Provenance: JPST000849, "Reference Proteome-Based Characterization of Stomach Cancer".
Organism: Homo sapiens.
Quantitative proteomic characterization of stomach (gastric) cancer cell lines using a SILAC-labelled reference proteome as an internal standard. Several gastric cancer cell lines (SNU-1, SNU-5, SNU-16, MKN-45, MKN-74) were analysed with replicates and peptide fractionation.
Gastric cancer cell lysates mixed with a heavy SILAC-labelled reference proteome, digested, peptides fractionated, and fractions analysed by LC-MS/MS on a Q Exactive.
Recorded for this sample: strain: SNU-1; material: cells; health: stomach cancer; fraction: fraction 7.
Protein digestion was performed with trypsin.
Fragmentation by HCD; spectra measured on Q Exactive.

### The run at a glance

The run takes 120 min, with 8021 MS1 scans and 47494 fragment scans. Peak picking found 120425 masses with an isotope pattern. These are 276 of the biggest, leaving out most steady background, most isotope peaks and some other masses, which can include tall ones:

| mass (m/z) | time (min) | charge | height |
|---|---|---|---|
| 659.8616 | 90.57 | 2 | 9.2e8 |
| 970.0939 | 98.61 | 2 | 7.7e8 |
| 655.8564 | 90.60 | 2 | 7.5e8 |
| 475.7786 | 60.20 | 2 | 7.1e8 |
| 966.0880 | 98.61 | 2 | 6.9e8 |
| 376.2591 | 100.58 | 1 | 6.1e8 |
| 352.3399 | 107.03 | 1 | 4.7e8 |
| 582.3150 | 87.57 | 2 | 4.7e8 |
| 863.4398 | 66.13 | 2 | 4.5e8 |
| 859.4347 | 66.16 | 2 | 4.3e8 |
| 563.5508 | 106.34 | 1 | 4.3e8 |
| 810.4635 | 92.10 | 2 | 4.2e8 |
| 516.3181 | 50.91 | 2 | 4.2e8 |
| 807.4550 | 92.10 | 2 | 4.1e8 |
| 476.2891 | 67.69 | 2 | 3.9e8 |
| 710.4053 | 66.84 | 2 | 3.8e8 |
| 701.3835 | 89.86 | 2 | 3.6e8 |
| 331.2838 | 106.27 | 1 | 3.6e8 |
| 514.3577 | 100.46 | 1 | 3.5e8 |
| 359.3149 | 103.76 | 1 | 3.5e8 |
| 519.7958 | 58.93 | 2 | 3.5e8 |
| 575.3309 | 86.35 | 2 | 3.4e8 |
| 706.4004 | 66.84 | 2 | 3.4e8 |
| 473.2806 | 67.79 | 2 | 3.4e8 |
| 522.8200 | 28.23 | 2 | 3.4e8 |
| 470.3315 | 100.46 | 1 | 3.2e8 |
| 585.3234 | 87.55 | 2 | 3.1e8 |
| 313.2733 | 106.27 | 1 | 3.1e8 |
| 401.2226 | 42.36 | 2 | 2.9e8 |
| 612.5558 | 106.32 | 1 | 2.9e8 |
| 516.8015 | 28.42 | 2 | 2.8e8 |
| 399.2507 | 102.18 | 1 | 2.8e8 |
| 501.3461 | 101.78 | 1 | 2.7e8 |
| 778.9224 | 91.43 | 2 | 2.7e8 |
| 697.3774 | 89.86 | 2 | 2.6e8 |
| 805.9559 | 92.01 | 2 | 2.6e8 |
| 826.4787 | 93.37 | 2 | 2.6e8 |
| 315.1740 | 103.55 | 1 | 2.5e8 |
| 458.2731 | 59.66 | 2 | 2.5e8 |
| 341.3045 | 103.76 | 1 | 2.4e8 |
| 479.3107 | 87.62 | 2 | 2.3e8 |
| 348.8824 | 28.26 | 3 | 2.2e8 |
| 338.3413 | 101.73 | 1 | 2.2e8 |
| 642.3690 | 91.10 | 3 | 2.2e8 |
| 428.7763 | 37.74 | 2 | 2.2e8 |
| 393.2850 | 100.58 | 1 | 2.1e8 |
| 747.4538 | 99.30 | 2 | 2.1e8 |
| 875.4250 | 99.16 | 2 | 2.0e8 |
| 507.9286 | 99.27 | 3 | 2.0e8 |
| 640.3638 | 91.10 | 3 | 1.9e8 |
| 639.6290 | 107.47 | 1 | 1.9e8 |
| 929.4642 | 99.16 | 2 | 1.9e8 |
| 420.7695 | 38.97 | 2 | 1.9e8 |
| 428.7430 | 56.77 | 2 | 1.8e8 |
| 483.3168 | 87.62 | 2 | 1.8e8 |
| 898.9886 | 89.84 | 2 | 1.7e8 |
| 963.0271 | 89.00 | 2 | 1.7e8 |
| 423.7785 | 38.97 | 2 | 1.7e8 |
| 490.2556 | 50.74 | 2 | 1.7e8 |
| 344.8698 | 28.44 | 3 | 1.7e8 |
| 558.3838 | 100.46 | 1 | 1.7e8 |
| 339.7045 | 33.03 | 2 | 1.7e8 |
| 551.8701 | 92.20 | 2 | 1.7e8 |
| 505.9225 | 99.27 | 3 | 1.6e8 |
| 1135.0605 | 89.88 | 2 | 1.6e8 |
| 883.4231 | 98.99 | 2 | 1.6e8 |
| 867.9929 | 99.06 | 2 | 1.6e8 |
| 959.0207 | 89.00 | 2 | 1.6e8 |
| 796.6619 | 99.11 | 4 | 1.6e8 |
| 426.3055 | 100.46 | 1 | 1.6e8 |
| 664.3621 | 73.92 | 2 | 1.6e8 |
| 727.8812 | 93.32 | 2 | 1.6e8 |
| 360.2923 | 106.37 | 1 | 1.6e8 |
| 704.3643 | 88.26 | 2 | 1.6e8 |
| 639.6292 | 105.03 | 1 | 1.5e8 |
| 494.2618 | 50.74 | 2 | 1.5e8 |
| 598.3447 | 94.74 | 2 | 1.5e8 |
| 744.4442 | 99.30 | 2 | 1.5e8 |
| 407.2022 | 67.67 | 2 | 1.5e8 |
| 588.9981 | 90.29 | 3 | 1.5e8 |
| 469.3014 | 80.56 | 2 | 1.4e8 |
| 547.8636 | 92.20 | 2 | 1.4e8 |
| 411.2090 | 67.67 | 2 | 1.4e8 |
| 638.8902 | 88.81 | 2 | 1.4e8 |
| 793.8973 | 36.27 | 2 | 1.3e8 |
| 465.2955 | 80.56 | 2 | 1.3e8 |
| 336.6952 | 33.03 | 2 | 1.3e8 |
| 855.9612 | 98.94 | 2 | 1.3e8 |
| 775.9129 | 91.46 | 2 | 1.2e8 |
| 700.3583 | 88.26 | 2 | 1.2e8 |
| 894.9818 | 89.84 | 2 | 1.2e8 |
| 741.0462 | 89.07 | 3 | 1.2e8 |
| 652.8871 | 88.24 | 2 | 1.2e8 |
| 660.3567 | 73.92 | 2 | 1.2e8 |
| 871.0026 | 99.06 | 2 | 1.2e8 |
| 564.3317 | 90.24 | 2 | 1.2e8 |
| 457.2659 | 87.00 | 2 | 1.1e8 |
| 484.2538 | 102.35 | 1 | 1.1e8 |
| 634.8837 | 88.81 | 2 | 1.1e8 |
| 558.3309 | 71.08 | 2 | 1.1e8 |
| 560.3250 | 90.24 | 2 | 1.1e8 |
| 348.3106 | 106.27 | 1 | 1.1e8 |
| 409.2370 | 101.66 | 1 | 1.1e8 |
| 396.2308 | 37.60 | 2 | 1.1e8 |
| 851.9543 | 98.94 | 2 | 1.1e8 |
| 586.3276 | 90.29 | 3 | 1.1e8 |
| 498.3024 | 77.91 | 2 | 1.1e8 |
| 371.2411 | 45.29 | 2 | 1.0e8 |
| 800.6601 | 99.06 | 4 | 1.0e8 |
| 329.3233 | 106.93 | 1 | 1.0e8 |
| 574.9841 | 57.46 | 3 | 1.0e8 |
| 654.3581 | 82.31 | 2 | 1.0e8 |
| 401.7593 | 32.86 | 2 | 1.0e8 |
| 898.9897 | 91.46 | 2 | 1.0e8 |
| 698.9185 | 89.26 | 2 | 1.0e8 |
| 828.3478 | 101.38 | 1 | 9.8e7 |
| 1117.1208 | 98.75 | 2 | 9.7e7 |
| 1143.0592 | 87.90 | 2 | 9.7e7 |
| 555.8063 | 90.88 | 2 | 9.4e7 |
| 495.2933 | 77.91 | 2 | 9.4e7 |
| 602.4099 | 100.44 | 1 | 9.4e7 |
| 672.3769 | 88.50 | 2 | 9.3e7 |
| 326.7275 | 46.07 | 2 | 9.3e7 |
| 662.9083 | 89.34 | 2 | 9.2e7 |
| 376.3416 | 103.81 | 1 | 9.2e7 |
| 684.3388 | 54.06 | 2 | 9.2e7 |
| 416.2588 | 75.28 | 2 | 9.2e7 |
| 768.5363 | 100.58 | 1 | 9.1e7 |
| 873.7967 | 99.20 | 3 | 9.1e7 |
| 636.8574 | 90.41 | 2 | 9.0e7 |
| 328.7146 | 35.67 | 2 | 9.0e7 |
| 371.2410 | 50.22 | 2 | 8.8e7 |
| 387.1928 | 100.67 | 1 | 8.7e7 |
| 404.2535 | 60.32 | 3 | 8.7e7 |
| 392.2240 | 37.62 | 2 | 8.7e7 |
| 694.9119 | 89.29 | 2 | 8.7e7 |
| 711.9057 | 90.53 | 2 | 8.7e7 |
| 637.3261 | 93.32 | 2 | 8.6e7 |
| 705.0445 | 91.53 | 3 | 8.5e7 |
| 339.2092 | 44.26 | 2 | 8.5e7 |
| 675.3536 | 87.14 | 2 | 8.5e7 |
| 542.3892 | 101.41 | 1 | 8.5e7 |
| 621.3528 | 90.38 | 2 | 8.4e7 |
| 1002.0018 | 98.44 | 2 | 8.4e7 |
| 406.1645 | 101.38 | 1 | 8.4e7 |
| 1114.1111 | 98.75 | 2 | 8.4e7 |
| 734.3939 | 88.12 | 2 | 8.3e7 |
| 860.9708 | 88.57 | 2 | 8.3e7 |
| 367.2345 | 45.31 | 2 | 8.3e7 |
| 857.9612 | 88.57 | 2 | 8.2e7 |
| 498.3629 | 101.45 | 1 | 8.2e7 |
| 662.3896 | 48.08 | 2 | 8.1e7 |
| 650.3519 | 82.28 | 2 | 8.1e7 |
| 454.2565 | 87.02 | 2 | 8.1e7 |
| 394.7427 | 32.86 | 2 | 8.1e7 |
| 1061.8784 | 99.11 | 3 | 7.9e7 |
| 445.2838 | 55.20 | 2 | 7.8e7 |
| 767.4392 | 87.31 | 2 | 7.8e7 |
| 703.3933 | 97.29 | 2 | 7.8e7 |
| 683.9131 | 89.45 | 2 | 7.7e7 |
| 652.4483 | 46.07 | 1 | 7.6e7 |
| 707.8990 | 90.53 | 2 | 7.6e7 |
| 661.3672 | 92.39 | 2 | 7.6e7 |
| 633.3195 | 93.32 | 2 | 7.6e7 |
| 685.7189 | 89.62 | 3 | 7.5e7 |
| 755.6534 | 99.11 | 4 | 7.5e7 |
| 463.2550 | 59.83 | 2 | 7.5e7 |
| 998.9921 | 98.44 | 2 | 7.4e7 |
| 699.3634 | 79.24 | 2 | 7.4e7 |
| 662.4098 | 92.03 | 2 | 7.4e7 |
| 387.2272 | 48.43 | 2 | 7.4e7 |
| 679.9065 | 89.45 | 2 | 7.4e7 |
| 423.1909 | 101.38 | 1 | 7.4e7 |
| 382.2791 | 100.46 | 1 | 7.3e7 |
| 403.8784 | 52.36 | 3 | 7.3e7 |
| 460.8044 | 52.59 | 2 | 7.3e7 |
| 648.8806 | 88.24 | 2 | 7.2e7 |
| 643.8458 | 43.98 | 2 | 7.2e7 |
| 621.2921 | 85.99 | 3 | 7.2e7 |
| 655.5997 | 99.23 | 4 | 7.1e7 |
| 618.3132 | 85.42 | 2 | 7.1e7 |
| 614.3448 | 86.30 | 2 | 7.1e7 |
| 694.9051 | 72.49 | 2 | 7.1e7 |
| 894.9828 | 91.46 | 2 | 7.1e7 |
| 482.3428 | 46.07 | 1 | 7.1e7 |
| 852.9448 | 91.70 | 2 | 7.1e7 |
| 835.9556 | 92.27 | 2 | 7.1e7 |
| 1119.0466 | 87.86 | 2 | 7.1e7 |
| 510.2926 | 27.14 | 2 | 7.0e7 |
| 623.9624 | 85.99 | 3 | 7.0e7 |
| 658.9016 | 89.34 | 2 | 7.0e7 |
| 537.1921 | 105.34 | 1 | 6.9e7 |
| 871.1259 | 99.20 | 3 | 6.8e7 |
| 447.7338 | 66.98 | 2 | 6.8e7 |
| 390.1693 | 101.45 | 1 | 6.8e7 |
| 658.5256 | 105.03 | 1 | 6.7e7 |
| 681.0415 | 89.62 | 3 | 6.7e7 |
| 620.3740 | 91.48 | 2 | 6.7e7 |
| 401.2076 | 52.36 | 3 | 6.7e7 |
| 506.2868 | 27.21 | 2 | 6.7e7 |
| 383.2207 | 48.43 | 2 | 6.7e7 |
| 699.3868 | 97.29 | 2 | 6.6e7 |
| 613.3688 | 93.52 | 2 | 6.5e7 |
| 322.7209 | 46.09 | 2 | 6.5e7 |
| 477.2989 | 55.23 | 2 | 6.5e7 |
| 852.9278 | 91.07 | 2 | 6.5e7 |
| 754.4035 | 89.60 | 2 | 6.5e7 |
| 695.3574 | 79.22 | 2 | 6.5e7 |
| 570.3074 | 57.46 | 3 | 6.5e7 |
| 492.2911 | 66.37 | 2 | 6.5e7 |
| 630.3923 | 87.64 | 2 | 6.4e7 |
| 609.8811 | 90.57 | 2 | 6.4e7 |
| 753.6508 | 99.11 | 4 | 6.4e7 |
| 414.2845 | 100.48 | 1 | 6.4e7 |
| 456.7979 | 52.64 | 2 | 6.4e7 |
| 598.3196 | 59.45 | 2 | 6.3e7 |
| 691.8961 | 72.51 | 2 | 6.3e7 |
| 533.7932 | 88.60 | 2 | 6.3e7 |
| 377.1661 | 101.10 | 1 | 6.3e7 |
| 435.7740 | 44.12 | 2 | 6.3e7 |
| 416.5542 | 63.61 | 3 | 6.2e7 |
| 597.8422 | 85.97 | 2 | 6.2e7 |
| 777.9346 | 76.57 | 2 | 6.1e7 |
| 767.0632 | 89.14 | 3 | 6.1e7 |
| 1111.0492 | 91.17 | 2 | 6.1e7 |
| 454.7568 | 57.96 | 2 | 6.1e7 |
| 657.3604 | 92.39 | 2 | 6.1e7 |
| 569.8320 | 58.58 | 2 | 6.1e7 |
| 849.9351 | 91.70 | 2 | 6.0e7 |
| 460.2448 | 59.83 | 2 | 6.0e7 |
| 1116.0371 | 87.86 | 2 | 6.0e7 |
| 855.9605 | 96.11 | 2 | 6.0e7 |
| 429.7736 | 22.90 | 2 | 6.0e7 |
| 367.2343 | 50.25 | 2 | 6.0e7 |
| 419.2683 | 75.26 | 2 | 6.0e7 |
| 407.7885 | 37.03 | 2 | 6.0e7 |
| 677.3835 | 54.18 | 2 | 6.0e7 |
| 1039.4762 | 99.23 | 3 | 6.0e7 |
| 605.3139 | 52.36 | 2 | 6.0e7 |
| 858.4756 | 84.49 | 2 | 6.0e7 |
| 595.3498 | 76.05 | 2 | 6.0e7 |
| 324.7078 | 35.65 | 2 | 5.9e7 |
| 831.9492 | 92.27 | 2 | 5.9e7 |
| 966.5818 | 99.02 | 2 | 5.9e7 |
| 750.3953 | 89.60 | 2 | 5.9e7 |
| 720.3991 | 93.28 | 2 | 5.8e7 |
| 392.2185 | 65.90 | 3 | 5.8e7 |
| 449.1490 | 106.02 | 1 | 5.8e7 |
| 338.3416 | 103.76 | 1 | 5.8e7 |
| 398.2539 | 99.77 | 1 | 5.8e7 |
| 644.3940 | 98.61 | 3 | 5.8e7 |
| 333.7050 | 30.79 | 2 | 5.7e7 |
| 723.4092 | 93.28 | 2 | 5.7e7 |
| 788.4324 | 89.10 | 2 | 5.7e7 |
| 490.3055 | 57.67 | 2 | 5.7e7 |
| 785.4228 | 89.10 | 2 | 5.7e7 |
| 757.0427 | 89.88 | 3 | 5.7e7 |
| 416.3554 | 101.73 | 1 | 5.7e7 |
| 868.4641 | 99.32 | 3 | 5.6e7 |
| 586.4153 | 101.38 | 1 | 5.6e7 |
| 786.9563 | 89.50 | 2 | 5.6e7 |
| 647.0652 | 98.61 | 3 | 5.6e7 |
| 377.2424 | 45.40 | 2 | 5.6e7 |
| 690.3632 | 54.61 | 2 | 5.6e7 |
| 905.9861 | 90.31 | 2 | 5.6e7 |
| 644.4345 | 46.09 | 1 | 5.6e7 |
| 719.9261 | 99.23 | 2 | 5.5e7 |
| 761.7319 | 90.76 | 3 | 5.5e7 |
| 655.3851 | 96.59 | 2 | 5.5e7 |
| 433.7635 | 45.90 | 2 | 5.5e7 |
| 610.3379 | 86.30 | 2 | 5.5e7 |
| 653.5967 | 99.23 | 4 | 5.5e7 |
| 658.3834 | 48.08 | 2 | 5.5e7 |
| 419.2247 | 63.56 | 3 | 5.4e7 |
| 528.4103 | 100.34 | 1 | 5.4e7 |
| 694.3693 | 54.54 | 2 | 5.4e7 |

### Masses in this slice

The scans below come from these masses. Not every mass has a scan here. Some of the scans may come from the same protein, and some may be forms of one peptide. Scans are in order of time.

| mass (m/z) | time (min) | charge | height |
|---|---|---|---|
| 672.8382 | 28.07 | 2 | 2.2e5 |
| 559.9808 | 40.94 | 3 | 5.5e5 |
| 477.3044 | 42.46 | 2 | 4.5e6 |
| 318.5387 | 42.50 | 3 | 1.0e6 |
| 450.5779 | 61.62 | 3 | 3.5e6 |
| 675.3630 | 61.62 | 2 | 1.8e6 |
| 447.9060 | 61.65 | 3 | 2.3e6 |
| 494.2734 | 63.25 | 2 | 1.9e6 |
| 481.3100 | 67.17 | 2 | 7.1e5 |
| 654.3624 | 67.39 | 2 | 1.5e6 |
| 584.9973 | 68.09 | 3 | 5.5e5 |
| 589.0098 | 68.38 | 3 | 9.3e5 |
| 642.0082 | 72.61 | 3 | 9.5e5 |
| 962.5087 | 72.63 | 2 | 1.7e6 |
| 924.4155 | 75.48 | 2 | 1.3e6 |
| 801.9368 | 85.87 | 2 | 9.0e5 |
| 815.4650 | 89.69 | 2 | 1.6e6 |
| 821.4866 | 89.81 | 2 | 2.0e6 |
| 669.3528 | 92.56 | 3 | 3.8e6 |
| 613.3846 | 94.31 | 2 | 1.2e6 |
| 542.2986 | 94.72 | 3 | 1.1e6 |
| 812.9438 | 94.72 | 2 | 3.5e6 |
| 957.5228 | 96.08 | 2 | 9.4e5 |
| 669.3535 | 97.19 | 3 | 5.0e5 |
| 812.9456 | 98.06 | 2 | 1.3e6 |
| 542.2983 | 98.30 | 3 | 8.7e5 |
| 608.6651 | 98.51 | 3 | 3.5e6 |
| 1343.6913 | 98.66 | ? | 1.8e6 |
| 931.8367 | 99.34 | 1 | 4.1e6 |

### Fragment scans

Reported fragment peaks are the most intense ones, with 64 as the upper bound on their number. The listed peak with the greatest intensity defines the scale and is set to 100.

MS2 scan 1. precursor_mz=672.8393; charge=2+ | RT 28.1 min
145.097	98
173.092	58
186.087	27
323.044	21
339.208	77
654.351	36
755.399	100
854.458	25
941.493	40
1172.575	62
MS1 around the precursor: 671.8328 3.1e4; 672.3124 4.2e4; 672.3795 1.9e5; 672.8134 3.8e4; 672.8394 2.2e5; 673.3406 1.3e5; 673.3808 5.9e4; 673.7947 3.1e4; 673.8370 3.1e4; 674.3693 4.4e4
Matched peaks: 755.399 -> y7, 145.097 -> a2, 339.208 -> y3, 1172.575 -> y12, 173.092 -> b2, 941.493 -> y9, 654.351 -> y6
Putative peptide: TASGSSVTSLDGTR(+6) (fairly high, 90%)
Protein: Protein NDRG1 (NDRG1, Q92597)

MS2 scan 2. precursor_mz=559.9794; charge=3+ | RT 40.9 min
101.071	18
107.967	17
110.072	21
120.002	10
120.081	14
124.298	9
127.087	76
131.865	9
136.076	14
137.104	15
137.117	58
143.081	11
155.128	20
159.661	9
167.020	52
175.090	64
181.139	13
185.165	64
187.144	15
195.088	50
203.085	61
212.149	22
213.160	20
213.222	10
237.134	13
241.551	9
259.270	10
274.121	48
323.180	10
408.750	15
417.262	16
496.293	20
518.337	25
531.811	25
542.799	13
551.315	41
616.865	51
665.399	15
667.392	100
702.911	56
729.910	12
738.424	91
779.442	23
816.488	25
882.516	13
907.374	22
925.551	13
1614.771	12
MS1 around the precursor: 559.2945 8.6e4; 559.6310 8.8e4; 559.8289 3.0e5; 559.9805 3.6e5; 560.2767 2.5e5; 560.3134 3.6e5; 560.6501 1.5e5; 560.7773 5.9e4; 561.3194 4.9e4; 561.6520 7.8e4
Matched peaks: 667.392 -> y13 2+, 738.424 -> y15 2+, 175.090 -> a2, 203.085 -> b2, 702.911 -> y14 2+, 616.865 -> y12 2+, 274.121 -> b3, 551.315 -> y11-H2O 2+, 531.811 -> y10 2+, 816.488 -> y7-NH3, 496.293 -> y9 2+, 101.071 -> imm(Q), 417.262 -> y7 2+, 408.750 -> y7-NH3 2+, 181.139 -> y1, 729.910 -> y15-NH3 2+, 143.081 -> internal AA
Putative peptide: AMAATLGAGTPPR(+6)PQAR(+6) (high, 99%)
Protein: Epiplakin (EPPK1, P58107)

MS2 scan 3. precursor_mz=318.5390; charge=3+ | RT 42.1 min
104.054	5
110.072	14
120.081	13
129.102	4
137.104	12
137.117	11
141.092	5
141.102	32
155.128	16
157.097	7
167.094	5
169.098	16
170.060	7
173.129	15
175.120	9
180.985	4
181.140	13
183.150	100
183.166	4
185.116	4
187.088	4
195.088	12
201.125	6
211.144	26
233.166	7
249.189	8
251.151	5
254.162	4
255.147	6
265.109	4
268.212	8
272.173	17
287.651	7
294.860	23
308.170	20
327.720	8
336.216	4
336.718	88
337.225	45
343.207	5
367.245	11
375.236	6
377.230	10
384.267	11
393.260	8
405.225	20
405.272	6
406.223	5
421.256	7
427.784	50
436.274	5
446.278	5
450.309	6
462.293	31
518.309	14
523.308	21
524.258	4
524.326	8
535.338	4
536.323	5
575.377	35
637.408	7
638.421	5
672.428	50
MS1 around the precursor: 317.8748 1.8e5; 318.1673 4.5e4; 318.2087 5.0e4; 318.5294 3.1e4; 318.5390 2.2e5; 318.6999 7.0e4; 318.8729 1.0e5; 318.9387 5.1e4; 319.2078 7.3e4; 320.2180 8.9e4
Matched peaks: 336.718 -> y6 2+, 672.428 -> y6, 575.377 -> y5, 141.102 -> a2, 462.293 -> y4, 294.860 -> y8 3+, 308.170 -> internal LGH, 405.225 -> internal PLGH, 169.098 -> b2, 155.128 -> y1, 110.072 -> imm(H), 518.309 -> internal PLGHI, 137.117 -> y1-H2O, 268.212 -> y2, 393.260 -> y7 2+, 421.256 -> internal LGHI, 405.272 -> y3
Putative peptide: APLPLGHIK(+8) (high, 99%)
Protein: Leukotriene A-4 hydrolase (LTA4H, P09960)

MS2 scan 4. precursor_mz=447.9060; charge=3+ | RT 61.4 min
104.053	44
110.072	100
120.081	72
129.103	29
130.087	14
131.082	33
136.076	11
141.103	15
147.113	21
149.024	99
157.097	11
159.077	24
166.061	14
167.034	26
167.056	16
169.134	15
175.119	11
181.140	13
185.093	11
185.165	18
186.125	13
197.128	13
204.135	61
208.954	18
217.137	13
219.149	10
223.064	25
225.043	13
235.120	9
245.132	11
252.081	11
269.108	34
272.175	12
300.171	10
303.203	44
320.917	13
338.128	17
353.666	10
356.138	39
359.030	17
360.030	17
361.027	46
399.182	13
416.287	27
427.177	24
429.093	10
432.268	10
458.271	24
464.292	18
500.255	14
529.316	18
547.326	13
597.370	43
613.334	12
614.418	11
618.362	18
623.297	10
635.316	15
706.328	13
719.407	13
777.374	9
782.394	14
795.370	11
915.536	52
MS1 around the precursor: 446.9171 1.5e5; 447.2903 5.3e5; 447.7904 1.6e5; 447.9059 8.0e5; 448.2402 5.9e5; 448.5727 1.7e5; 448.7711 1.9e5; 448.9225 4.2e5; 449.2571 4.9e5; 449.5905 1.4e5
Matched peaks: 110.072 -> imm(H), 204.135 -> y2, 915.536 -> y9, 303.203 -> y3, 104.053 -> imm(M), 356.138 -> internal SMH, 131.082 -> a2, 129.103 -> y1-H2O, 416.287 -> y4, 427.177 -> b4, 458.271 -> y9 2+, 159.077 -> b2, 147.113 -> y1, 618.362 -> y6, 338.128 -> internal SMH-H2O, 130.087 -> y1-NH3, 500.255 -> internal PVTAM, 719.407 -> y7, 399.182 -> a4, 706.328 -> b7-H2O, 186.125 -> y2-H2O, 547.326 -> y5, 613.334 -> internal PVTAML, 795.370 -> b8, 623.297 -> b6, 353.666 -> b7-H2O 2+, 777.374 -> b8-H2O
Putative peptide: ASMHPVTAMLVGK (high, 99%)
Protein: Leukotriene A-4 hydrolase (LTA4H, P09960)

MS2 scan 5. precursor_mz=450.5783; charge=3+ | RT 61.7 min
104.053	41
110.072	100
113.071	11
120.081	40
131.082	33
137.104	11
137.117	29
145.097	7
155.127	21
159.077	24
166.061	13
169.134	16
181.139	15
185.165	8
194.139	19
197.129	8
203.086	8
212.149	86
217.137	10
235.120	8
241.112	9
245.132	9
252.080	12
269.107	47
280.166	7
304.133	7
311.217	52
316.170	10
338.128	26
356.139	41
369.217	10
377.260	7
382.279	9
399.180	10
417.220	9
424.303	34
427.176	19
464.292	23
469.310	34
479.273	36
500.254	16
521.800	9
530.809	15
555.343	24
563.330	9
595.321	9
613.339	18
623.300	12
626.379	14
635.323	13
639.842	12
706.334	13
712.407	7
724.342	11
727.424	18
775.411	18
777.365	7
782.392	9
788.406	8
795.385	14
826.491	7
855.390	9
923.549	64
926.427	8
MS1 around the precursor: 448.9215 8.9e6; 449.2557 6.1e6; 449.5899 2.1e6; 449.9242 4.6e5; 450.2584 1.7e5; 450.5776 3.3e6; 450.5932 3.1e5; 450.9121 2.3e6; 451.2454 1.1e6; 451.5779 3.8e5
Against scan 4, the neutral mass is about 8.02 Da heavier. Recurring here: scan 4's b2, b4, b6 and b8. Moved by the same mass: that scan's y1 to 155.127, y2 to 212.149, y3 to 311.217, y4 to 424.303, y5 to 555.343.
Matched peaks: 110.072 -> imm(H), 212.149 -> y2, 923.549 -> y9, 311.217 -> y3, 269.107 -> internal MH, 356.139 -> internal SMH, 104.053 -> imm(M), 424.303 -> y4, 131.082 -> a2, 137.117 -> y1-H2O, 338.128 -> internal SMH-H2O, 555.343 -> y5, 159.077 -> b2, 155.127 -> y1, 194.139 -> y2-H2O, 427.176 -> b4, 727.424 -> y7, 613.339 -> internal PVTAML, 169.134 -> internal PV-CO, 500.254 -> internal PVTAM, 530.809 -> y10 2+, 795.385 -> b8, 626.379 -> y6, 706.334 -> b7-H2O, 623.300 -> b6, 639.842 -> y12 2+, 724.342 -> b7, 369.217 -> internal PVTA, 316.170 -> internal AML, 399.180 -> a4, 217.137 -> internal ML-CO, 245.132 -> internal ML, 417.220 -> internal TAML, 241.112 -> internal MH-CO, 521.800 -> y10-H2O 2+, 197.129 -> internal PV, 926.427 -> b9, 235.120 -> internal HP, 203.086 -> internal AM, 826.491 -> y8, 777.365 -> b8-H2O, 304.133 -> internal TAM
Putative peptide: ASMHPVTAMLVGK(+8) (high, 99%)
Protein: Leukotriene A-4 hydrolase (LTA4H, P09960)

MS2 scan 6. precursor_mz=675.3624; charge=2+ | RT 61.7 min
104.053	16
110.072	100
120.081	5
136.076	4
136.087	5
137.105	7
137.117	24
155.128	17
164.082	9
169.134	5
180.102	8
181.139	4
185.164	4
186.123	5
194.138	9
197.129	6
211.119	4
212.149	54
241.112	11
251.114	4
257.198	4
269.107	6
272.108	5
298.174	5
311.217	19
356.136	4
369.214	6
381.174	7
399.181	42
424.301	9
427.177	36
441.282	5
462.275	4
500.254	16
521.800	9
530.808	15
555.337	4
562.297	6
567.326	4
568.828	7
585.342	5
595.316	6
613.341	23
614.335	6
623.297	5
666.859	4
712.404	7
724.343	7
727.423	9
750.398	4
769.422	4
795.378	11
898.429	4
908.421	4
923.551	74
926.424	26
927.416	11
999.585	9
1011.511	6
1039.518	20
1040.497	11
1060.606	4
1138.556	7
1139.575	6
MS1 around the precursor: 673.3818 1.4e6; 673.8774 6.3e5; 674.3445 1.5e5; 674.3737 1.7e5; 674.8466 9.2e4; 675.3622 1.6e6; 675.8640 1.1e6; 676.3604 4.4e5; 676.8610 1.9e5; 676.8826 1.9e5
Same neutral mass as scan 5, at another charge and at about the same time. Shared peaks include scan 5's y1, y2, y3, y4, y5, y7, y9 and y10 2+.
Matched peaks: 110.072 -> imm(H), 923.551 -> y9, 212.149 -> y2, 399.181 -> a4, 427.177 -> b4, 926.424 -> b9, 137.117 -> y1-H2O, 613.341 -> internal PVTAML, 1039.518 -> b10, 311.217 -> y3, 155.128 -> y1, 500.254 -> internal PVTAM, 104.053 -> imm(M), 530.808 -> y10 2+, 795.378 -> b8, 241.112 -> internal MH-CO, 521.800 -> y10-H2O 2+, 194.138 -> y2-H2O, 424.301 -> y4, 727.423 -> y7, 1138.556 -> b11, 724.343 -> b7, 369.214 -> internal PVTA, 269.107 -> internal MH, 197.129 -> internal PV, 1011.511 -> a10, 169.134 -> internal PV-CO, 298.174 -> internal PVT, 272.108 -> b3-H2O, 623.297 -> b6, 908.421 -> b9-H2O, 898.429 -> a9, 555.337 -> y5, 462.275 -> y9 2+, 666.859 -> precursor-NH3 2+, 356.136 -> internal SMH, 1060.606 -> y10
Putative peptide: ASMHPVTAMLVGK(+8) (high, 99%)
Protein: Leukotriene A-4 hydrolase (LTA4H, P09960)

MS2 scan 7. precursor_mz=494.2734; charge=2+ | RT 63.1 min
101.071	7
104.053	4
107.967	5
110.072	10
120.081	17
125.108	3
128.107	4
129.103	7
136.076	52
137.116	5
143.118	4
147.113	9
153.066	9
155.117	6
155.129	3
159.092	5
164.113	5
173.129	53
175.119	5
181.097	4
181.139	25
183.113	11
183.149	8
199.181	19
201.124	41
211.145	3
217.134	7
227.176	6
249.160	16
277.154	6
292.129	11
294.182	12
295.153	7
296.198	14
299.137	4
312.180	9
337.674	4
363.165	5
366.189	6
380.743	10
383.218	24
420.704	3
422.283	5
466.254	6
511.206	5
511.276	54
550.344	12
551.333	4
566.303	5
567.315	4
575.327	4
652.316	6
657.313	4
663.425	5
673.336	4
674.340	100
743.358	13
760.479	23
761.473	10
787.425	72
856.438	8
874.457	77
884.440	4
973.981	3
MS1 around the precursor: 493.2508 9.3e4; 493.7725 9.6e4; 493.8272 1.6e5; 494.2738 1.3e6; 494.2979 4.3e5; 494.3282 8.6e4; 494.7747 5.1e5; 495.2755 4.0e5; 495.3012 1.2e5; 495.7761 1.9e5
Matched peaks: 674.340 -> y5, 874.457 -> y7, 787.425 -> y6, 511.276 -> y4, 173.129 -> a2, 136.076 -> imm(Y), 201.124 -> b2, 181.139 -> y1, 383.218 -> y3, 249.160 -> internal LY-CO, 296.198 -> b3-H2O, 183.113 -> b2-H2O, 292.129 -> internal YQ, 312.180 -> y2, 856.438 -> y7-H2O, 101.071 -> imm(Q), 295.153 -> y2-NH3, 277.154 -> internal LY, 366.189 -> y3-NH3, 363.165 -> internal YQA, 164.113 -> y1-NH3, 337.674 -> y5 2+, 104.053 -> imm(M), 657.313 -> y5-NH3
Putative peptide: LSLYQAMR(+6) (high, 99%)
Protein: Epiplakin (EPPK1, P58107)

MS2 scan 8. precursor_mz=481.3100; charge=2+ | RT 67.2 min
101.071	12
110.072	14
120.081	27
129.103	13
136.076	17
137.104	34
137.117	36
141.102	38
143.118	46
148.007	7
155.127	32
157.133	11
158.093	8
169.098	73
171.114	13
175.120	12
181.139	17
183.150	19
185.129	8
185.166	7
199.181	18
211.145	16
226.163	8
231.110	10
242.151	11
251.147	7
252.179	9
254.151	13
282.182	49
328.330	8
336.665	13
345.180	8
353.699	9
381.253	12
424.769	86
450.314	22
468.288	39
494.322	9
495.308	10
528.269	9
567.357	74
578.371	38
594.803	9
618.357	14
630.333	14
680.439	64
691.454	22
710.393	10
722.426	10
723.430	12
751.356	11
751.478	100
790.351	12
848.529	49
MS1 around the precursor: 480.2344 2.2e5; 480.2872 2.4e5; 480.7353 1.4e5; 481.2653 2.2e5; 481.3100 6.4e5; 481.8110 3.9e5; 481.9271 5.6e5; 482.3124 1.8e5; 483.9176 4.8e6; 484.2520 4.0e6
Matched peaks: 751.478 -> y7, 424.769 -> y8 2+, 567.357 -> y5, 169.098 -> internal PA, 680.439 -> y6, 282.182 -> b3, 848.529 -> y8, 468.288 -> y4, 141.102 -> internal PA-CO, 183.150 -> a2, 181.139 -> y1, 211.145 -> b2, 381.253 -> y3, 157.133 -> internal AI-CO, 185.129 -> internal AI, 251.147 -> y2-NH3
Putative peptide: IPAIVSLSR(+6) (high, 99%)
Protein: Zinc finger HIT domain-containing protein 2 (ZNHIT2, Q9UHR6)

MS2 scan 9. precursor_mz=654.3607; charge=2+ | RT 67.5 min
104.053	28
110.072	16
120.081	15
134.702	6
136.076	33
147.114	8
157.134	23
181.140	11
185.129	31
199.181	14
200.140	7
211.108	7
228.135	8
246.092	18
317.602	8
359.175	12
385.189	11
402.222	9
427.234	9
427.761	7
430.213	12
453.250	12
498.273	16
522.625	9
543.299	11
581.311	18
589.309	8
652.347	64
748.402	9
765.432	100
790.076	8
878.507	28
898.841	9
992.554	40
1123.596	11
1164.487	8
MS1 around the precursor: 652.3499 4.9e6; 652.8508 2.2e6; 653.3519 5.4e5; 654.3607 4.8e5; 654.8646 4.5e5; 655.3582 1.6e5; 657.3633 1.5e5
Matched peaks: 765.432 -> y7, 652.347 -> y6, 992.554 -> y9, 185.129 -> b2, 878.507 -> y8, 104.053 -> imm(M), 157.134 -> a2, 246.092 -> internal MN, 581.311 -> y5, 430.213 -> b4, 453.250 -> y4, 359.175 -> internal MNI, 1123.596 -> y10, 181.140 -> y1, 543.299 -> b5, 748.402 -> y7-NH3, 589.309 -> y11-NH3 2+, 228.135 -> internal NI, 200.140 -> internal NI-CO
Putative peptide: LAMNILAQNASR(+6) (fairly high, 90%)
Protein: 1-phosphatidylinositol 4,5-bisphosphate phosphodiesterase beta-3 (PLCB3, Q01970)

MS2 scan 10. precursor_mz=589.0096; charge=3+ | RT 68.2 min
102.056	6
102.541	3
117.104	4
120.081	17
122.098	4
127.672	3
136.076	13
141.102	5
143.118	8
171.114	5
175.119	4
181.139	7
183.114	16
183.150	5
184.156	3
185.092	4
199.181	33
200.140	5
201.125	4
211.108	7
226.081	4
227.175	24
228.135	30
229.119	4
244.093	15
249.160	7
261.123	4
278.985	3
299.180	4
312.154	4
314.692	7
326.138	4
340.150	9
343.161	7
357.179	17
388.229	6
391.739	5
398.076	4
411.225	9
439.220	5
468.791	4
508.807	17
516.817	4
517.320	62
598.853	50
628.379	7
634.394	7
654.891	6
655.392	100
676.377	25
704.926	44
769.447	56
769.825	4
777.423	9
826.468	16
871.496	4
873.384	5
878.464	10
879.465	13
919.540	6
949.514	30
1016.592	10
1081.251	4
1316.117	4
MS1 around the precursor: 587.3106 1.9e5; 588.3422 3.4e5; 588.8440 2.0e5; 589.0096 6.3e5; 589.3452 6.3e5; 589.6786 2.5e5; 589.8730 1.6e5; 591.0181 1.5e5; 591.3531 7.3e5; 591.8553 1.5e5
Matched peaks: 655.392 -> y11 2+, 517.320 -> y9 2+, 769.447 -> y13 2+, 598.853 -> y10 2+, 704.926 -> y12 2+, 228.135 -> b2, 508.807 -> y9-NH3 2+, 357.179 -> b3, 826.468 -> y14 2+, 244.093 -> internal NE, 136.076 -> imm(Y), 1016.592 -> y9-NH3, 340.150 -> b3-NH3, 211.108 -> b2-NH3, 181.139 -> y1, 343.161 -> internal NEV, 102.056 -> imm(E), 919.540 -> y8-NH3, 439.220 -> b4-NH3, 200.140 -> a2, 261.123 -> internal YP, 229.119 -> internal EV, 226.081 -> internal NE-H2O, 468.791 -> y8 2+, 185.092 -> internal PS, 201.125 -> internal EV-CO
Putative peptide: LNEVLYPPLR(+6)PSQAR(+6) (high, 99%)
Protein: 1-phosphatidylinositol 4,5-bisphosphate phosphodiesterase beta-3 (PLCB3, Q01970)

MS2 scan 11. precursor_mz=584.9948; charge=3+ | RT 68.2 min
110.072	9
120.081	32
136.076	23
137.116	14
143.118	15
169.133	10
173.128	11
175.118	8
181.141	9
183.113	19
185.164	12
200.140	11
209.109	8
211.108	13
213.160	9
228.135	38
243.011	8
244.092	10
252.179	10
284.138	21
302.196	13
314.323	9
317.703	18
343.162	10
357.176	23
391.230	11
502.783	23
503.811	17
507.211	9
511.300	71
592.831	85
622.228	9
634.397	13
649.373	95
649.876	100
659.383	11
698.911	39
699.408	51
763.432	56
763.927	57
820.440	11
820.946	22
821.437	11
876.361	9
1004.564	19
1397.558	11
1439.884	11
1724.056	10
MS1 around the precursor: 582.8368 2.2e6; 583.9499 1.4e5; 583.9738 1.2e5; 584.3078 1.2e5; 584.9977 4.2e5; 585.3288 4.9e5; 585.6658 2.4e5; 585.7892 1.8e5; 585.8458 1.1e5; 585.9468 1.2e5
Against scan 10, this peptide measures about 12.04 Da lighter. The peaks in common include scan 10's b2 and b3. Shifted by that mass, divided by the ion's charge: that scan's y9 2+ to 511.300, y10 2+ to 592.831, y11 2+ to 649.373, y12 2+ to 698.911, y13 2+ to 763.432.
Matched peaks: 649.876 -> y11 2+ isotope, 649.373 -> y11 2+, 592.831 -> y10 2+, 511.300 -> y9 2+, 763.432 -> y13 2+, 699.408 -> y12 2+ isotope, 698.911 -> y12 2+, 228.135 -> b2, 136.076 -> imm(Y), 357.176 -> b3, 502.783 -> y9-NH3 2+, 1004.564 -> y9-NH3, 211.108 -> b2-NH3, 185.164 -> internal VL-CO, 820.440 -> y14 2+, 200.140 -> a2, 244.092 -> internal NE, 343.162 -> internal NEV, 213.160 -> internal VL, 175.118 -> y1
Putative peptide: LNEVLYPPLRPSQAR (high, 99%)
Protein: 1-phosphatidylinositol 4,5-bisphosphate phosphodiesterase beta-3 (PLCB3, Q01970)

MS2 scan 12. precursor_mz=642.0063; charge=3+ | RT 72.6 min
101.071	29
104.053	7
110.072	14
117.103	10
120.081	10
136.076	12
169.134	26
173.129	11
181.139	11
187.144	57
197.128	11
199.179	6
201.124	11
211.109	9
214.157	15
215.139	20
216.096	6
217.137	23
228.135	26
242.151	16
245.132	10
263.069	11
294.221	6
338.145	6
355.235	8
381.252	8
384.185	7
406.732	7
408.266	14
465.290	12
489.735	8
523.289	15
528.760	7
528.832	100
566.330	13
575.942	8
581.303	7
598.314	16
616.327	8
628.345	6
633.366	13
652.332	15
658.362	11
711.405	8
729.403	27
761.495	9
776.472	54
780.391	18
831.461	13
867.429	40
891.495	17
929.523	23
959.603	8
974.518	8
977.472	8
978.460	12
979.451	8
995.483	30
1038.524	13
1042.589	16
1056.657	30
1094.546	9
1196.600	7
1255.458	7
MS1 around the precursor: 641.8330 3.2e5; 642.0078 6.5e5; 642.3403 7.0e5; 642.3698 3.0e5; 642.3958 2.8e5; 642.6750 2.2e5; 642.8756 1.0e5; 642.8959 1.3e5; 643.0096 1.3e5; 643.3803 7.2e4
Matched peaks: 187.144 -> a2, 867.429 -> y7, 995.483 -> y8, 101.071 -> imm(Q), 729.403 -> b8, 929.523 -> b10, 215.139 -> b2, 780.391 -> y6, 598.314 -> y10 2+, 652.332 -> y5, 523.289 -> y4, 408.266 -> y3, 978.460 -> y8-NH3, 181.139 -> y1, 197.128 -> b2-H2O, 1094.546 -> y9, 711.405 -> b8-H2O, 489.735 -> y8-NH3 2+, 616.327 -> b7, 977.472 -> y8-H2O, 294.221 -> y2
Putative peptide: TLTGTAALTVQSQEDNLR(+6) (high, 99%)
Protein: Leukotriene A-4 hydrolase (LTA4H, P09960)

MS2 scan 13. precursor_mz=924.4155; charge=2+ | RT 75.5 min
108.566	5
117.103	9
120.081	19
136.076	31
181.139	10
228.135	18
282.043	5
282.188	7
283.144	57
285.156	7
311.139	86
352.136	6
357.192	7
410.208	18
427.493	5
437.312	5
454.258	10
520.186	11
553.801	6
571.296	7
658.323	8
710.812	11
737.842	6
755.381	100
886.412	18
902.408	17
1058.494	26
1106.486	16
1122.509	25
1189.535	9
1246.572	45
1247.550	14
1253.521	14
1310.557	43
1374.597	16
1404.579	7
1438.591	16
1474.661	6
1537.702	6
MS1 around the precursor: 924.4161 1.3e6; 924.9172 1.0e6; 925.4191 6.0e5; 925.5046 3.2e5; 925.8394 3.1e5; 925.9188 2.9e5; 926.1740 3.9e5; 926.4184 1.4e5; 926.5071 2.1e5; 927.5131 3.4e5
Matched peaks: 755.381 -> y7, 311.139 -> b2, 283.144 -> a2, 1246.572 -> y12-CH4SO, 1310.557 -> y12, 136.076 -> imm(Y), 1122.509 -> y10, 120.081 -> imm(F), 410.208 -> b3, 228.135 -> internal VQ, 902.408 -> y8, 1253.521 -> y11, 710.812 -> y13-H2O 2+, 181.139 -> y1, 658.323 -> y6, 571.296 -> y5, 285.156 -> internal VQG, 282.188 -> y2, 1537.702 -> y14
Putative peptide: YFVQGMGYM(ox)PSASMTR(+6) (high, 98%)
Protein: Protein NDRG1 (NDRG1, Q92597)

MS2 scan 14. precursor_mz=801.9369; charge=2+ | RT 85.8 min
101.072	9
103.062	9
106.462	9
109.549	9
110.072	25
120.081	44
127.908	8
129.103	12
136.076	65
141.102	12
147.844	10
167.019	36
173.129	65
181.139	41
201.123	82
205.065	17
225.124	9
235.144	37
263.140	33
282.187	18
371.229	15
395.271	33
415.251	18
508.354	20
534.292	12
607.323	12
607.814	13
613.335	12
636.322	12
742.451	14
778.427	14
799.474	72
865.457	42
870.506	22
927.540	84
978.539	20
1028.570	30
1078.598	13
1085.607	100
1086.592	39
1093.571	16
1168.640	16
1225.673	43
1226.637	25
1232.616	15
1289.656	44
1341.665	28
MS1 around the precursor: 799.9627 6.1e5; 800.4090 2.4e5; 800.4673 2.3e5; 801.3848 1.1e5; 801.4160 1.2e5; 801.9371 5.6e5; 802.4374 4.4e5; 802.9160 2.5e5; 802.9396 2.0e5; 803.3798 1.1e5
Matched peaks: 1085.607 -> y11, 927.540 -> y9, 201.123 -> b2, 799.474 -> y7, 136.076 -> imm(Y), 173.129 -> a2, 1289.656 -> y13, 181.139 -> y1, 395.271 -> y3, 1028.570 -> y10, 870.506 -> y8, 508.354 -> y4, 282.187 -> y2, 205.065 -> internal GM(ox), 1168.640 -> y12-CH4SO, 1232.616 -> y12, 371.229 -> b4, 742.451 -> y6, 607.814 -> y12-H2O 2+, 534.292 -> y11-H2O 2+, 636.322 -> y13-H2O 2+
Putative peptide: SIIGM(ox)GTGAGAYILTR(+6) (high, 99%)
Protein: Protein NDRG1 (NDRG1, Q92597)

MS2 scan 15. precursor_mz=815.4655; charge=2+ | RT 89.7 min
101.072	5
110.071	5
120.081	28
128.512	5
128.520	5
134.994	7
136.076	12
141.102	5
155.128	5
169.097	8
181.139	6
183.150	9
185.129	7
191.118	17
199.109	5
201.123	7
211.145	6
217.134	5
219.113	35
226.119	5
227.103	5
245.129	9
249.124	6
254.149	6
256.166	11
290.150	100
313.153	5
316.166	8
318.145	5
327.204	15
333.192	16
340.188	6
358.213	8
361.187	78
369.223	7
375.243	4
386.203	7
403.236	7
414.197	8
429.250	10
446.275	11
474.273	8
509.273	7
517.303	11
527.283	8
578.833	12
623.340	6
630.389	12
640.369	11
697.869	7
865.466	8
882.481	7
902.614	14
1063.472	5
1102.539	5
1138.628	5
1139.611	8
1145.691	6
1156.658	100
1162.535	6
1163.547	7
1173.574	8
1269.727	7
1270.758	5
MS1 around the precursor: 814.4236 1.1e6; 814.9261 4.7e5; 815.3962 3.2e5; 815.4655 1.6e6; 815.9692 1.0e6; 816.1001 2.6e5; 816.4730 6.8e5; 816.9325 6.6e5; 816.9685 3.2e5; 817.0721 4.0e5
Matched peaks: 1156.658 -> y10, 290.150 -> b3, 361.187 -> b4, 219.113 -> b2, 120.081 -> imm(F), 191.118 -> a2, 333.192 -> a4, 578.833 -> y10 2+, 517.303 -> y4, 640.369 -> internal PTNTLL, 256.166 -> internal AAI, 446.275 -> a5, 183.150 -> internal IP-CO, 527.283 -> internal PTNTL, 474.273 -> b5, 414.197 -> internal PTNT, 386.203 -> y3-H2O, 403.236 -> internal FAAI, 185.129 -> internal AI, 211.145 -> internal IP, 199.109 -> internal PT, 313.153 -> internal PTN, 101.072 -> imm(Q)
Putative peptide: AFAAIPTNTLLLEQK (fairly high, 90%)
Protein: Muscular LMNA-interacting protein (MLIP, Q5VWP3)

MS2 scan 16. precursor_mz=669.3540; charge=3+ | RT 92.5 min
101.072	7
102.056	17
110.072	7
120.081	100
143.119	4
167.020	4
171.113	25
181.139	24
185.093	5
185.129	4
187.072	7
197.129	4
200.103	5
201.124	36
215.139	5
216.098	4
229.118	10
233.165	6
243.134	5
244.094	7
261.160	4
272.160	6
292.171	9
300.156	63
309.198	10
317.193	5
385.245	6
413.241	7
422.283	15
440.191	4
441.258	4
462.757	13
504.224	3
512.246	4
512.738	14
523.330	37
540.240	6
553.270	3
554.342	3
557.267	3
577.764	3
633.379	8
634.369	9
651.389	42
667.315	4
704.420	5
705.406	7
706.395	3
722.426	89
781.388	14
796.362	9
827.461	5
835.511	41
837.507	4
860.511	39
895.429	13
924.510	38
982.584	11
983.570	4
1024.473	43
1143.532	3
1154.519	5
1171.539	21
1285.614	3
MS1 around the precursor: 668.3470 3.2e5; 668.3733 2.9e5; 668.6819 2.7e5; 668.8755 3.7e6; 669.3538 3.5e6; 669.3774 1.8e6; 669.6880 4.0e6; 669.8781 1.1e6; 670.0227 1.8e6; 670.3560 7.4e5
Matched peaks: 120.081 -> imm(F), 722.426 -> y6, 1024.473 -> b9, 651.389 -> y5, 835.511 -> y7, 523.330 -> y4, 201.124 -> a2, 181.139 -> y1, 1171.539 -> b10, 102.056 -> imm(E), 422.283 -> y3, 781.388 -> b7, 512.738 -> b9 2+, 895.429 -> b8, 982.584 -> y8, 309.198 -> y2, 229.118 -> b2, 634.369 -> y5-NH3, 292.171 -> y2-NH3, 633.379 -> y5-H2O, 101.072 -> imm(Q), 705.406 -> y6-NH3, 110.072 -> imm(H), 244.094 -> internal NE, 233.165 -> internal FL-CO, 540.240 -> b5, 704.420 -> y6-H2O, 200.103 -> internal AQ, 317.193 -> y5-H2O 2+, 1154.519 -> b10-NH3, 215.139 -> internal TL, 185.129 -> internal LA, 216.098 -> internal NE-CO, 197.129 -> internal TL-H2O, 261.160 -> internal FL, 512.246 -> a5, 440.191 -> internal SSHQ, 577.764 -> b10-NH3 2+, 504.224 -> b9-NH3 2+
Putative peptide: DLSSHQLNEFLAQTLQR(+6) (high, 99%)
Protein: Leukotriene A-4 hydrolase (LTA4H, P09960)

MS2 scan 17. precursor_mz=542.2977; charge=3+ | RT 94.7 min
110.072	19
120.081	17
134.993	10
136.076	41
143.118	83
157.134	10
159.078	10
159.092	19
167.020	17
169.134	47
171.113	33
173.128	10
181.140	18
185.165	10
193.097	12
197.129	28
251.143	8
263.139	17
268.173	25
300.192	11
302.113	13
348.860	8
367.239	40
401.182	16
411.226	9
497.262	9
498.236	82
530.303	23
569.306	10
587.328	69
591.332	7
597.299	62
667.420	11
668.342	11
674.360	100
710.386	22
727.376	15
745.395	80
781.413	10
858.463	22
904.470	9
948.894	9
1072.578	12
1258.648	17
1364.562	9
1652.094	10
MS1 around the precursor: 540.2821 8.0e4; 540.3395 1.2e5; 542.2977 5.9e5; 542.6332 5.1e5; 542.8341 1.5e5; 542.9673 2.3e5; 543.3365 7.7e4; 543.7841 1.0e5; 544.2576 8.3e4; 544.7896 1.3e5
Matched peaks: 674.360 -> y6, 143.118 -> a2, 498.236 -> internal PVWD, 745.395 -> y7, 587.328 -> y5, 169.134 -> internal VP-CO, 136.076 -> imm(Y), 367.239 -> b4, 171.113 -> b2, 197.129 -> internal VP, 268.173 -> y2, 530.303 -> y4, 710.386 -> internal PVWDVL, 159.092 -> imm(W), 181.140 -> y1, 263.139 -> internal YV, 1258.648 -> b12, 401.182 -> internal VWD, 727.376 -> y7-H2O, 302.113 -> internal WD, 1072.578 -> y10, 668.342 -> b6, 159.078 -> internal AS, 251.143 -> y2-NH3
Putative peptide: AVPVWDVLASGYVSR(+6) (high, 99%)
Protein: Epiplakin (EPPK1, P58107)

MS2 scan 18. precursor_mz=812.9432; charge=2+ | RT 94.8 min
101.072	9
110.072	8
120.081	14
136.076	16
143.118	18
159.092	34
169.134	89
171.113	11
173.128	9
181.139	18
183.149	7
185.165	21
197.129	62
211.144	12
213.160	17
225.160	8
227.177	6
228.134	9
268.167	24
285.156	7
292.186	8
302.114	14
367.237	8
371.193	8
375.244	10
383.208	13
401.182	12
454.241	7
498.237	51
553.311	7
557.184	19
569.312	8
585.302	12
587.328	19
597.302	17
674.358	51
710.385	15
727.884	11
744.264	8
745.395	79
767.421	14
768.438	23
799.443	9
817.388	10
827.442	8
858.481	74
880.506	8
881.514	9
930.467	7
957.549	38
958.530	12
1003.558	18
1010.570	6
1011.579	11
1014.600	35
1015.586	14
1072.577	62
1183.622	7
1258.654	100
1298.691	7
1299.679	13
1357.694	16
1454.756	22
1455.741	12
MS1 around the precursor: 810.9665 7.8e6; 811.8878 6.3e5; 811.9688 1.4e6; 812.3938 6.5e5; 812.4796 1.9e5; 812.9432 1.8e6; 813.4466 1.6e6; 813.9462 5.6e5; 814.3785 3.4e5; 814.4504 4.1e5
Same neutral mass as scan 17, in a different charge state and at about the same time. Shared peaks include scan 17's b2, b4, b12, y1, y5, y6, y7 and y10.
Matched peaks: 1258.654 -> b12, 169.134 -> internal VP-CO, 745.395 -> y7, 858.481 -> y8, 197.129 -> internal VP, 1072.577 -> y10, 498.237 -> internal PVWD, 674.358 -> y6, 957.549 -> y9, 159.092 -> imm(W), 268.167 -> b3, 1454.756 -> y13, 185.165 -> internal VL-CO, 587.328 -> y5, 181.139 -> y1, 143.118 -> a2, 213.160 -> internal VL, 597.302 -> internal PVWDV, 136.076 -> imm(Y), 1357.694 -> b13, 710.385 -> internal PVWDVL, 767.421 -> b7, 302.114 -> internal WD, 383.208 -> internal PVW, 401.182 -> internal VWD, 727.884 -> y13 2+, 171.113 -> b2, 881.514 -> b8 isotope, 880.506 -> b8, 367.237 -> b4, 569.312 -> y5-H2O, 553.311 -> b5
Putative peptide: AVPVWDVLASGYVSR(+6) (high, 99%)
Protein: Epiplakin (EPPK1, P58107)

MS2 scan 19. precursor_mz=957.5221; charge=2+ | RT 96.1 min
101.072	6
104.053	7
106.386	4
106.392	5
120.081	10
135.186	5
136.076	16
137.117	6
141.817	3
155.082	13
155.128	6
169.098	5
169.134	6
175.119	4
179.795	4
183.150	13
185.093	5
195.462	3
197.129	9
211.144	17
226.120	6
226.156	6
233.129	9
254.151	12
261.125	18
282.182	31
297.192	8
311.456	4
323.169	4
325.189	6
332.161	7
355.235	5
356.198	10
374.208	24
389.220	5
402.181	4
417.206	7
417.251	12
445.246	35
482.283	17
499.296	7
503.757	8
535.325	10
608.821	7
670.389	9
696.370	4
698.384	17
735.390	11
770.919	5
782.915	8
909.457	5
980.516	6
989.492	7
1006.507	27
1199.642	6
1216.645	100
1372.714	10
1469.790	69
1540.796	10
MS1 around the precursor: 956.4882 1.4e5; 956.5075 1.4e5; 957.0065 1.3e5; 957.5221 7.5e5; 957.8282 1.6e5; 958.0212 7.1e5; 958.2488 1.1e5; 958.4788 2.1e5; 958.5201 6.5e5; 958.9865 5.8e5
Matched peaks: 1216.645 -> y11, 1469.790 -> y14, 445.246 -> b4, 282.182 -> internal PLA, 1006.507 -> y9, 374.208 -> b3, 261.125 -> b2, 211.144 -> internal PL, 698.384 -> b7, 482.283 -> y4, 136.076 -> imm(Y), 155.082 -> internal PG, 183.150 -> internal PL-CO, 254.151 -> internal PGV, 417.251 -> a4, 735.390 -> y14 2+, 535.325 -> internal PLAPGV, 356.198 -> b3-H2O, 1372.714 -> y13, 1540.796 -> y15, 233.129 -> a2, 197.129 -> internal VP, 670.389 -> a7, 503.757 -> y9 2+, 608.821 -> y11 2+, 104.053 -> imm(M), 989.492 -> y9-NH3, 325.189 -> internal APGV, 101.072 -> imm(Q), 169.134 -> internal VP-CO, 226.120 -> internal PQ, 1199.642 -> y11-NH3, 169.098 -> internal AP, 909.457 -> y8, 770.919 -> y15 2+, 185.093 -> internal PS
Putative peptide: YPLAPGVPLPSPQDLMGR(+6) (fairly high, 90%)
Protein: 1-phosphatidylinositol 4,5-bisphosphate phosphodiesterase beta-3 (PLCB3, Q01970)

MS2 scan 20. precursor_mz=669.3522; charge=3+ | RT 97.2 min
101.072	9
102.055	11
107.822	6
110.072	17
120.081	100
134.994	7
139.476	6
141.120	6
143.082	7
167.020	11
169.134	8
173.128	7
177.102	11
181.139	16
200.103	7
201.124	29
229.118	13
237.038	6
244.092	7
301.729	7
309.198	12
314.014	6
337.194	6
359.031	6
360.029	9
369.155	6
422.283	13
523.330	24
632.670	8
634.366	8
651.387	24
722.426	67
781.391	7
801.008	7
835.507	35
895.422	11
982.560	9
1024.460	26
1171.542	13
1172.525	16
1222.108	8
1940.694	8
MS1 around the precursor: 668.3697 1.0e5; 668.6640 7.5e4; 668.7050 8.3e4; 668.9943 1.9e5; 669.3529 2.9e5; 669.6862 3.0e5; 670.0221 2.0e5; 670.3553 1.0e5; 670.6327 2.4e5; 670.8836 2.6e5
The same precursor as scan 16, but 5 min later. The peaks in common include scan 16's b10, y1, y2, y3, y4, y5, y6 and y7.
Matched peaks: 120.081 -> imm(F), 722.426 -> y6, 835.507 -> y7, 201.124 -> a2, 1024.460 -> b9, 523.330 -> y4, 651.387 -> y5, 110.072 -> imm(H), 181.139 -> y1, 422.283 -> y3, 1171.542 -> b10, 229.118 -> b2, 309.198 -> y2, 102.055 -> imm(E), 895.422 -> b8, 982.560 -> y8, 101.072 -> imm(Q), 634.366 -> y5-NH3, 200.103 -> internal AQ, 244.092 -> internal NE, 781.391 -> b7
Putative peptide: DLSSHQLNEFLAQTLQR(+6) (high, 99%)
Protein: Leukotriene A-4 hydrolase (LTA4H, P09960)

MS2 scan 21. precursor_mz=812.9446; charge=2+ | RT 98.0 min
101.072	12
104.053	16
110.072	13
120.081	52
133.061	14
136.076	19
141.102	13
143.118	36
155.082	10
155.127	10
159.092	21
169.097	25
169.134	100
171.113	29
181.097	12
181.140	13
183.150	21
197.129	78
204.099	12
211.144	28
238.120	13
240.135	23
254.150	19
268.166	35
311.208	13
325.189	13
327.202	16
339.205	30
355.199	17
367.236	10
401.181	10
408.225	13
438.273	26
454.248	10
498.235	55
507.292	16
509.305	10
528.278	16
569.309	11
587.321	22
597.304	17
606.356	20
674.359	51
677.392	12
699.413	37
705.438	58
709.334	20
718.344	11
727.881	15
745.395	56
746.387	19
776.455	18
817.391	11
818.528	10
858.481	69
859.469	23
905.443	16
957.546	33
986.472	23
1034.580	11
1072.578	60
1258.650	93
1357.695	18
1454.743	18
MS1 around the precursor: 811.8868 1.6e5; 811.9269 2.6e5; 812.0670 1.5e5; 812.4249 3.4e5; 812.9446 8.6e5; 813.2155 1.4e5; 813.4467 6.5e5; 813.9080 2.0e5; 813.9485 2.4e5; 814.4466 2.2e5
Same precursor as scan 18, but 3 min later. The peaks in common include scan 18's b12, y1, y5, y6, y7, y8, y9 and y10.
Matched peaks: 1258.650 -> b12, 858.481 -> y8, 1072.578 -> y10, 745.395 -> y7, 498.235 -> internal PVWD, 674.359 -> y6, 143.118 -> a2, 268.166 -> b3, 957.546 -> y9, 171.113 -> b2, 587.321 -> y5, 159.092 -> imm(W), 136.076 -> imm(Y), 597.304 -> internal PVWDV, 528.278 -> y10-NH3 2+, 181.140 -> y1, 569.309 -> y5-H2O, 401.181 -> internal VWD, 367.236 -> b4
Putative peptide: AVPVWDVLASGYVSR(+6) (high, 99%)
Protein: Epiplakin (EPPK1, P58107)

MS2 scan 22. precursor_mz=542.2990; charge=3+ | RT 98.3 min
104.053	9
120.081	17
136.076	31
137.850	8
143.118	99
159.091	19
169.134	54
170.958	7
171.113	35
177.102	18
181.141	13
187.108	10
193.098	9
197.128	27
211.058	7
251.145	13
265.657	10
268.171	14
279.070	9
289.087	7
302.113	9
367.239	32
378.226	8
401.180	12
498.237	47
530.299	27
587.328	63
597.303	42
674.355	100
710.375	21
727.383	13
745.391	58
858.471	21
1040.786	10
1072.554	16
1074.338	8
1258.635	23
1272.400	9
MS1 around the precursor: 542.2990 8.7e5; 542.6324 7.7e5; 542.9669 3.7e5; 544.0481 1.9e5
Same neutral mass as scan 21, at another charge and at about the same time. Recurring here: that scan's b2, b4, b12, y1, y5, y6, y7 and y8.
Matched peaks: 674.355 -> y6, 143.118 -> a2, 587.328 -> y5, 745.391 -> y7, 169.134 -> internal VP-CO, 498.237 -> internal PVWD, 597.303 -> internal PVWDV, 171.113 -> b2, 367.239 -> b4, 136.076 -> imm(Y), 530.299 -> y4, 197.128 -> internal VP, 1258.635 -> b12, 858.471 -> y8, 159.091 -> imm(W), 1072.554 -> y10, 268.171 -> y2, 181.141 -> y1, 251.145 -> y2-NH3, 727.383 -> y7-H2O, 401.180 -> internal VWD, 265.657 -> y4 2+, 187.108 -> internal VS, 302.113 -> internal WD
Putative peptide: AVPVWDVLASGYVSR(+6) (high, 99%)
Protein: Epiplakin (EPPK1, P58107)

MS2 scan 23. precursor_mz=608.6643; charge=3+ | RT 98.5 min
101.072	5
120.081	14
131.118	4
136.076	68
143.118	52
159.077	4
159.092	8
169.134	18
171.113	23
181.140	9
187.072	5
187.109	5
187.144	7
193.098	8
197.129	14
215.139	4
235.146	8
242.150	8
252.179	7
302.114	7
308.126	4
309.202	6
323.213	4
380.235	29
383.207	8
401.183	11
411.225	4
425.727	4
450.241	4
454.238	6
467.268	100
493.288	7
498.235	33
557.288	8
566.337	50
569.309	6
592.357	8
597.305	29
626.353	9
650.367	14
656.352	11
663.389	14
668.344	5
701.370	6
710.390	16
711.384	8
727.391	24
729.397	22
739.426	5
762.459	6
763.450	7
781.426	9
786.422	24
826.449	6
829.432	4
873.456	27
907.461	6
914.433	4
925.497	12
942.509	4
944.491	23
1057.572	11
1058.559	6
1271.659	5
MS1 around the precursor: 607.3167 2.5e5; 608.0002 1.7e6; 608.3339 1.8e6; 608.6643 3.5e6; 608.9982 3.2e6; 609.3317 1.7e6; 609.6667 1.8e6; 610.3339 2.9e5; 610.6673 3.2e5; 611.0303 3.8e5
Matched peaks: 467.268 -> y5, 136.076 -> imm(Y), 143.118 -> a2, 566.337 -> y6, 498.235 -> internal PVWD, 380.235 -> y4, 597.305 -> internal PVWDV, 873.456 -> y9, 786.422 -> y8, 171.113 -> b2, 944.491 -> y10, 729.397 -> y7, 169.134 -> internal VP-CO, 710.390 -> internal PVWDVL, 197.129 -> internal VP, 401.183 -> internal VWD, 1057.572 -> y11, 181.140 -> y1, 711.384 -> y7-H2O, 159.092 -> imm(W), 383.207 -> internal PVW, 302.114 -> internal WD, 252.179 -> y2, 1271.659 -> y13, 187.109 -> internal VS, 668.344 -> b6, 450.241 -> y5-NH3, 308.126 -> internal SGY, 159.077 -> internal AS, 323.213 -> y3
Putative peptide: AVPVWDVLASGYVSGAAR(+6) (high, 99%)
Protein: Epiplakin (EPPK1, P58107)

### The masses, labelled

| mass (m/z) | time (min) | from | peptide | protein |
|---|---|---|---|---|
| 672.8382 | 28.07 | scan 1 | TASGSSVTSLDGTR(+6) | NDRG1 |
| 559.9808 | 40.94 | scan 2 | AMAATLGAGTPPR(+6)PQAR(+6) | EPPK1 |
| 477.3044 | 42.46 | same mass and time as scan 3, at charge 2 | APLPLGHIK(+8) | LTA4H |
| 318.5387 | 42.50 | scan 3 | APLPLGHIK(+8) | LTA4H |
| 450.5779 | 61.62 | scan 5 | ASMHPVTAMLVGK(+8) | LTA4H |
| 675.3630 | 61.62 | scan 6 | ASMHPVTAMLVGK(+8) | LTA4H |
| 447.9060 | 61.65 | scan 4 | ASMHPVTAMLVGK | LTA4H |
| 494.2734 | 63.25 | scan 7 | LSLYQAMR(+6) | EPPK1 |
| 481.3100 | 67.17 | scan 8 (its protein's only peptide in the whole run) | IPAIVSLSR(+6) | ZNHIT2 (rests on one peptide) |
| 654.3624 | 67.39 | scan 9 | LAMNILAQNASR(+6) | PLCB3 |
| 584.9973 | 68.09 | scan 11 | LNEVLYPPLRPSQAR | PLCB3 |
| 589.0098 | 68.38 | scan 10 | LNEVLYPPLR(+6)PSQAR(+6) | PLCB3 |
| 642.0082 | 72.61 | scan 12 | TLTGTAALTVQSQEDNLR(+6) | LTA4H |
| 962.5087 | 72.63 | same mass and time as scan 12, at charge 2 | TLTGTAALTVQSQEDNLR(+6) | LTA4H |
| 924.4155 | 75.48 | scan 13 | YFVQGMGYM(ox)PSASMTR(+6) | NDRG1 |
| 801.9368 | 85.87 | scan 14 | SIIGM(ox)GTGAGAYILTR(+6) | NDRG1 |
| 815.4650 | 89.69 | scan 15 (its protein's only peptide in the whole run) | AFAAIPTNTLLLEQK | MLIP (rests on one peptide) |
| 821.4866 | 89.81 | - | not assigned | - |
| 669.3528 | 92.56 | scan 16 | DLSSHQLNEFLAQTLQR(+6) | LTA4H |
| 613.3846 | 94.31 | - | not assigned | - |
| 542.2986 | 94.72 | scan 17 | AVPVWDVLASGYVSR(+6) | EPPK1 |
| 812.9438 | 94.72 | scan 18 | AVPVWDVLASGYVSR(+6) | EPPK1 |
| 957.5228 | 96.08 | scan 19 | YPLAPGVPLPSPQDLMGR(+6) | PLCB3 |
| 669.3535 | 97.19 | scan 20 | DLSSHQLNEFLAQTLQR(+6) | LTA4H |
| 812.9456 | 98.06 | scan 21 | AVPVWDVLASGYVSR(+6) | EPPK1 |
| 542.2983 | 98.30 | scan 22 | AVPVWDVLASGYVSR(+6) | EPPK1 |
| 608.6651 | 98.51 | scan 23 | AVPVWDVLASGYVSGAAR(+6) | EPPK1 |
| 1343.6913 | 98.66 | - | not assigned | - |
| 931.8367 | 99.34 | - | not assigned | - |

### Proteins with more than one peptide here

- Scans 1, 13 and 14: 3 peptides of Protein NDRG1 (NDRG1, Q92597). These scans cover residues 133-148, 307-322 and 328-341 of its 394 residues.
- Scans 2, 7, 17, 18, 21, 22 and 23: 4 peptides of Epiplakin (EPPK1, P58107). These scans cover residues 25-41, 944-951, 2533-2547 and 4670-4687 of its 5088 residues.
- Scans 3, 4, 5, 6, 12, 16 and 20: 4 peptides of Leukotriene A-4 hydrolase (LTA4H, P09960). These scans cover residues 34-51, 494-519 and 594-606 of its 611 residues.
- Scans 9, 10, 11 and 19: 3 peptides of 1-phosphatidylinositol 4,5-bisphosphate phosphodiesterase beta-3 (PLCB3, Q01970). These scans cover residues 138-149, 259-273 and 445-462 of its 1234 residues.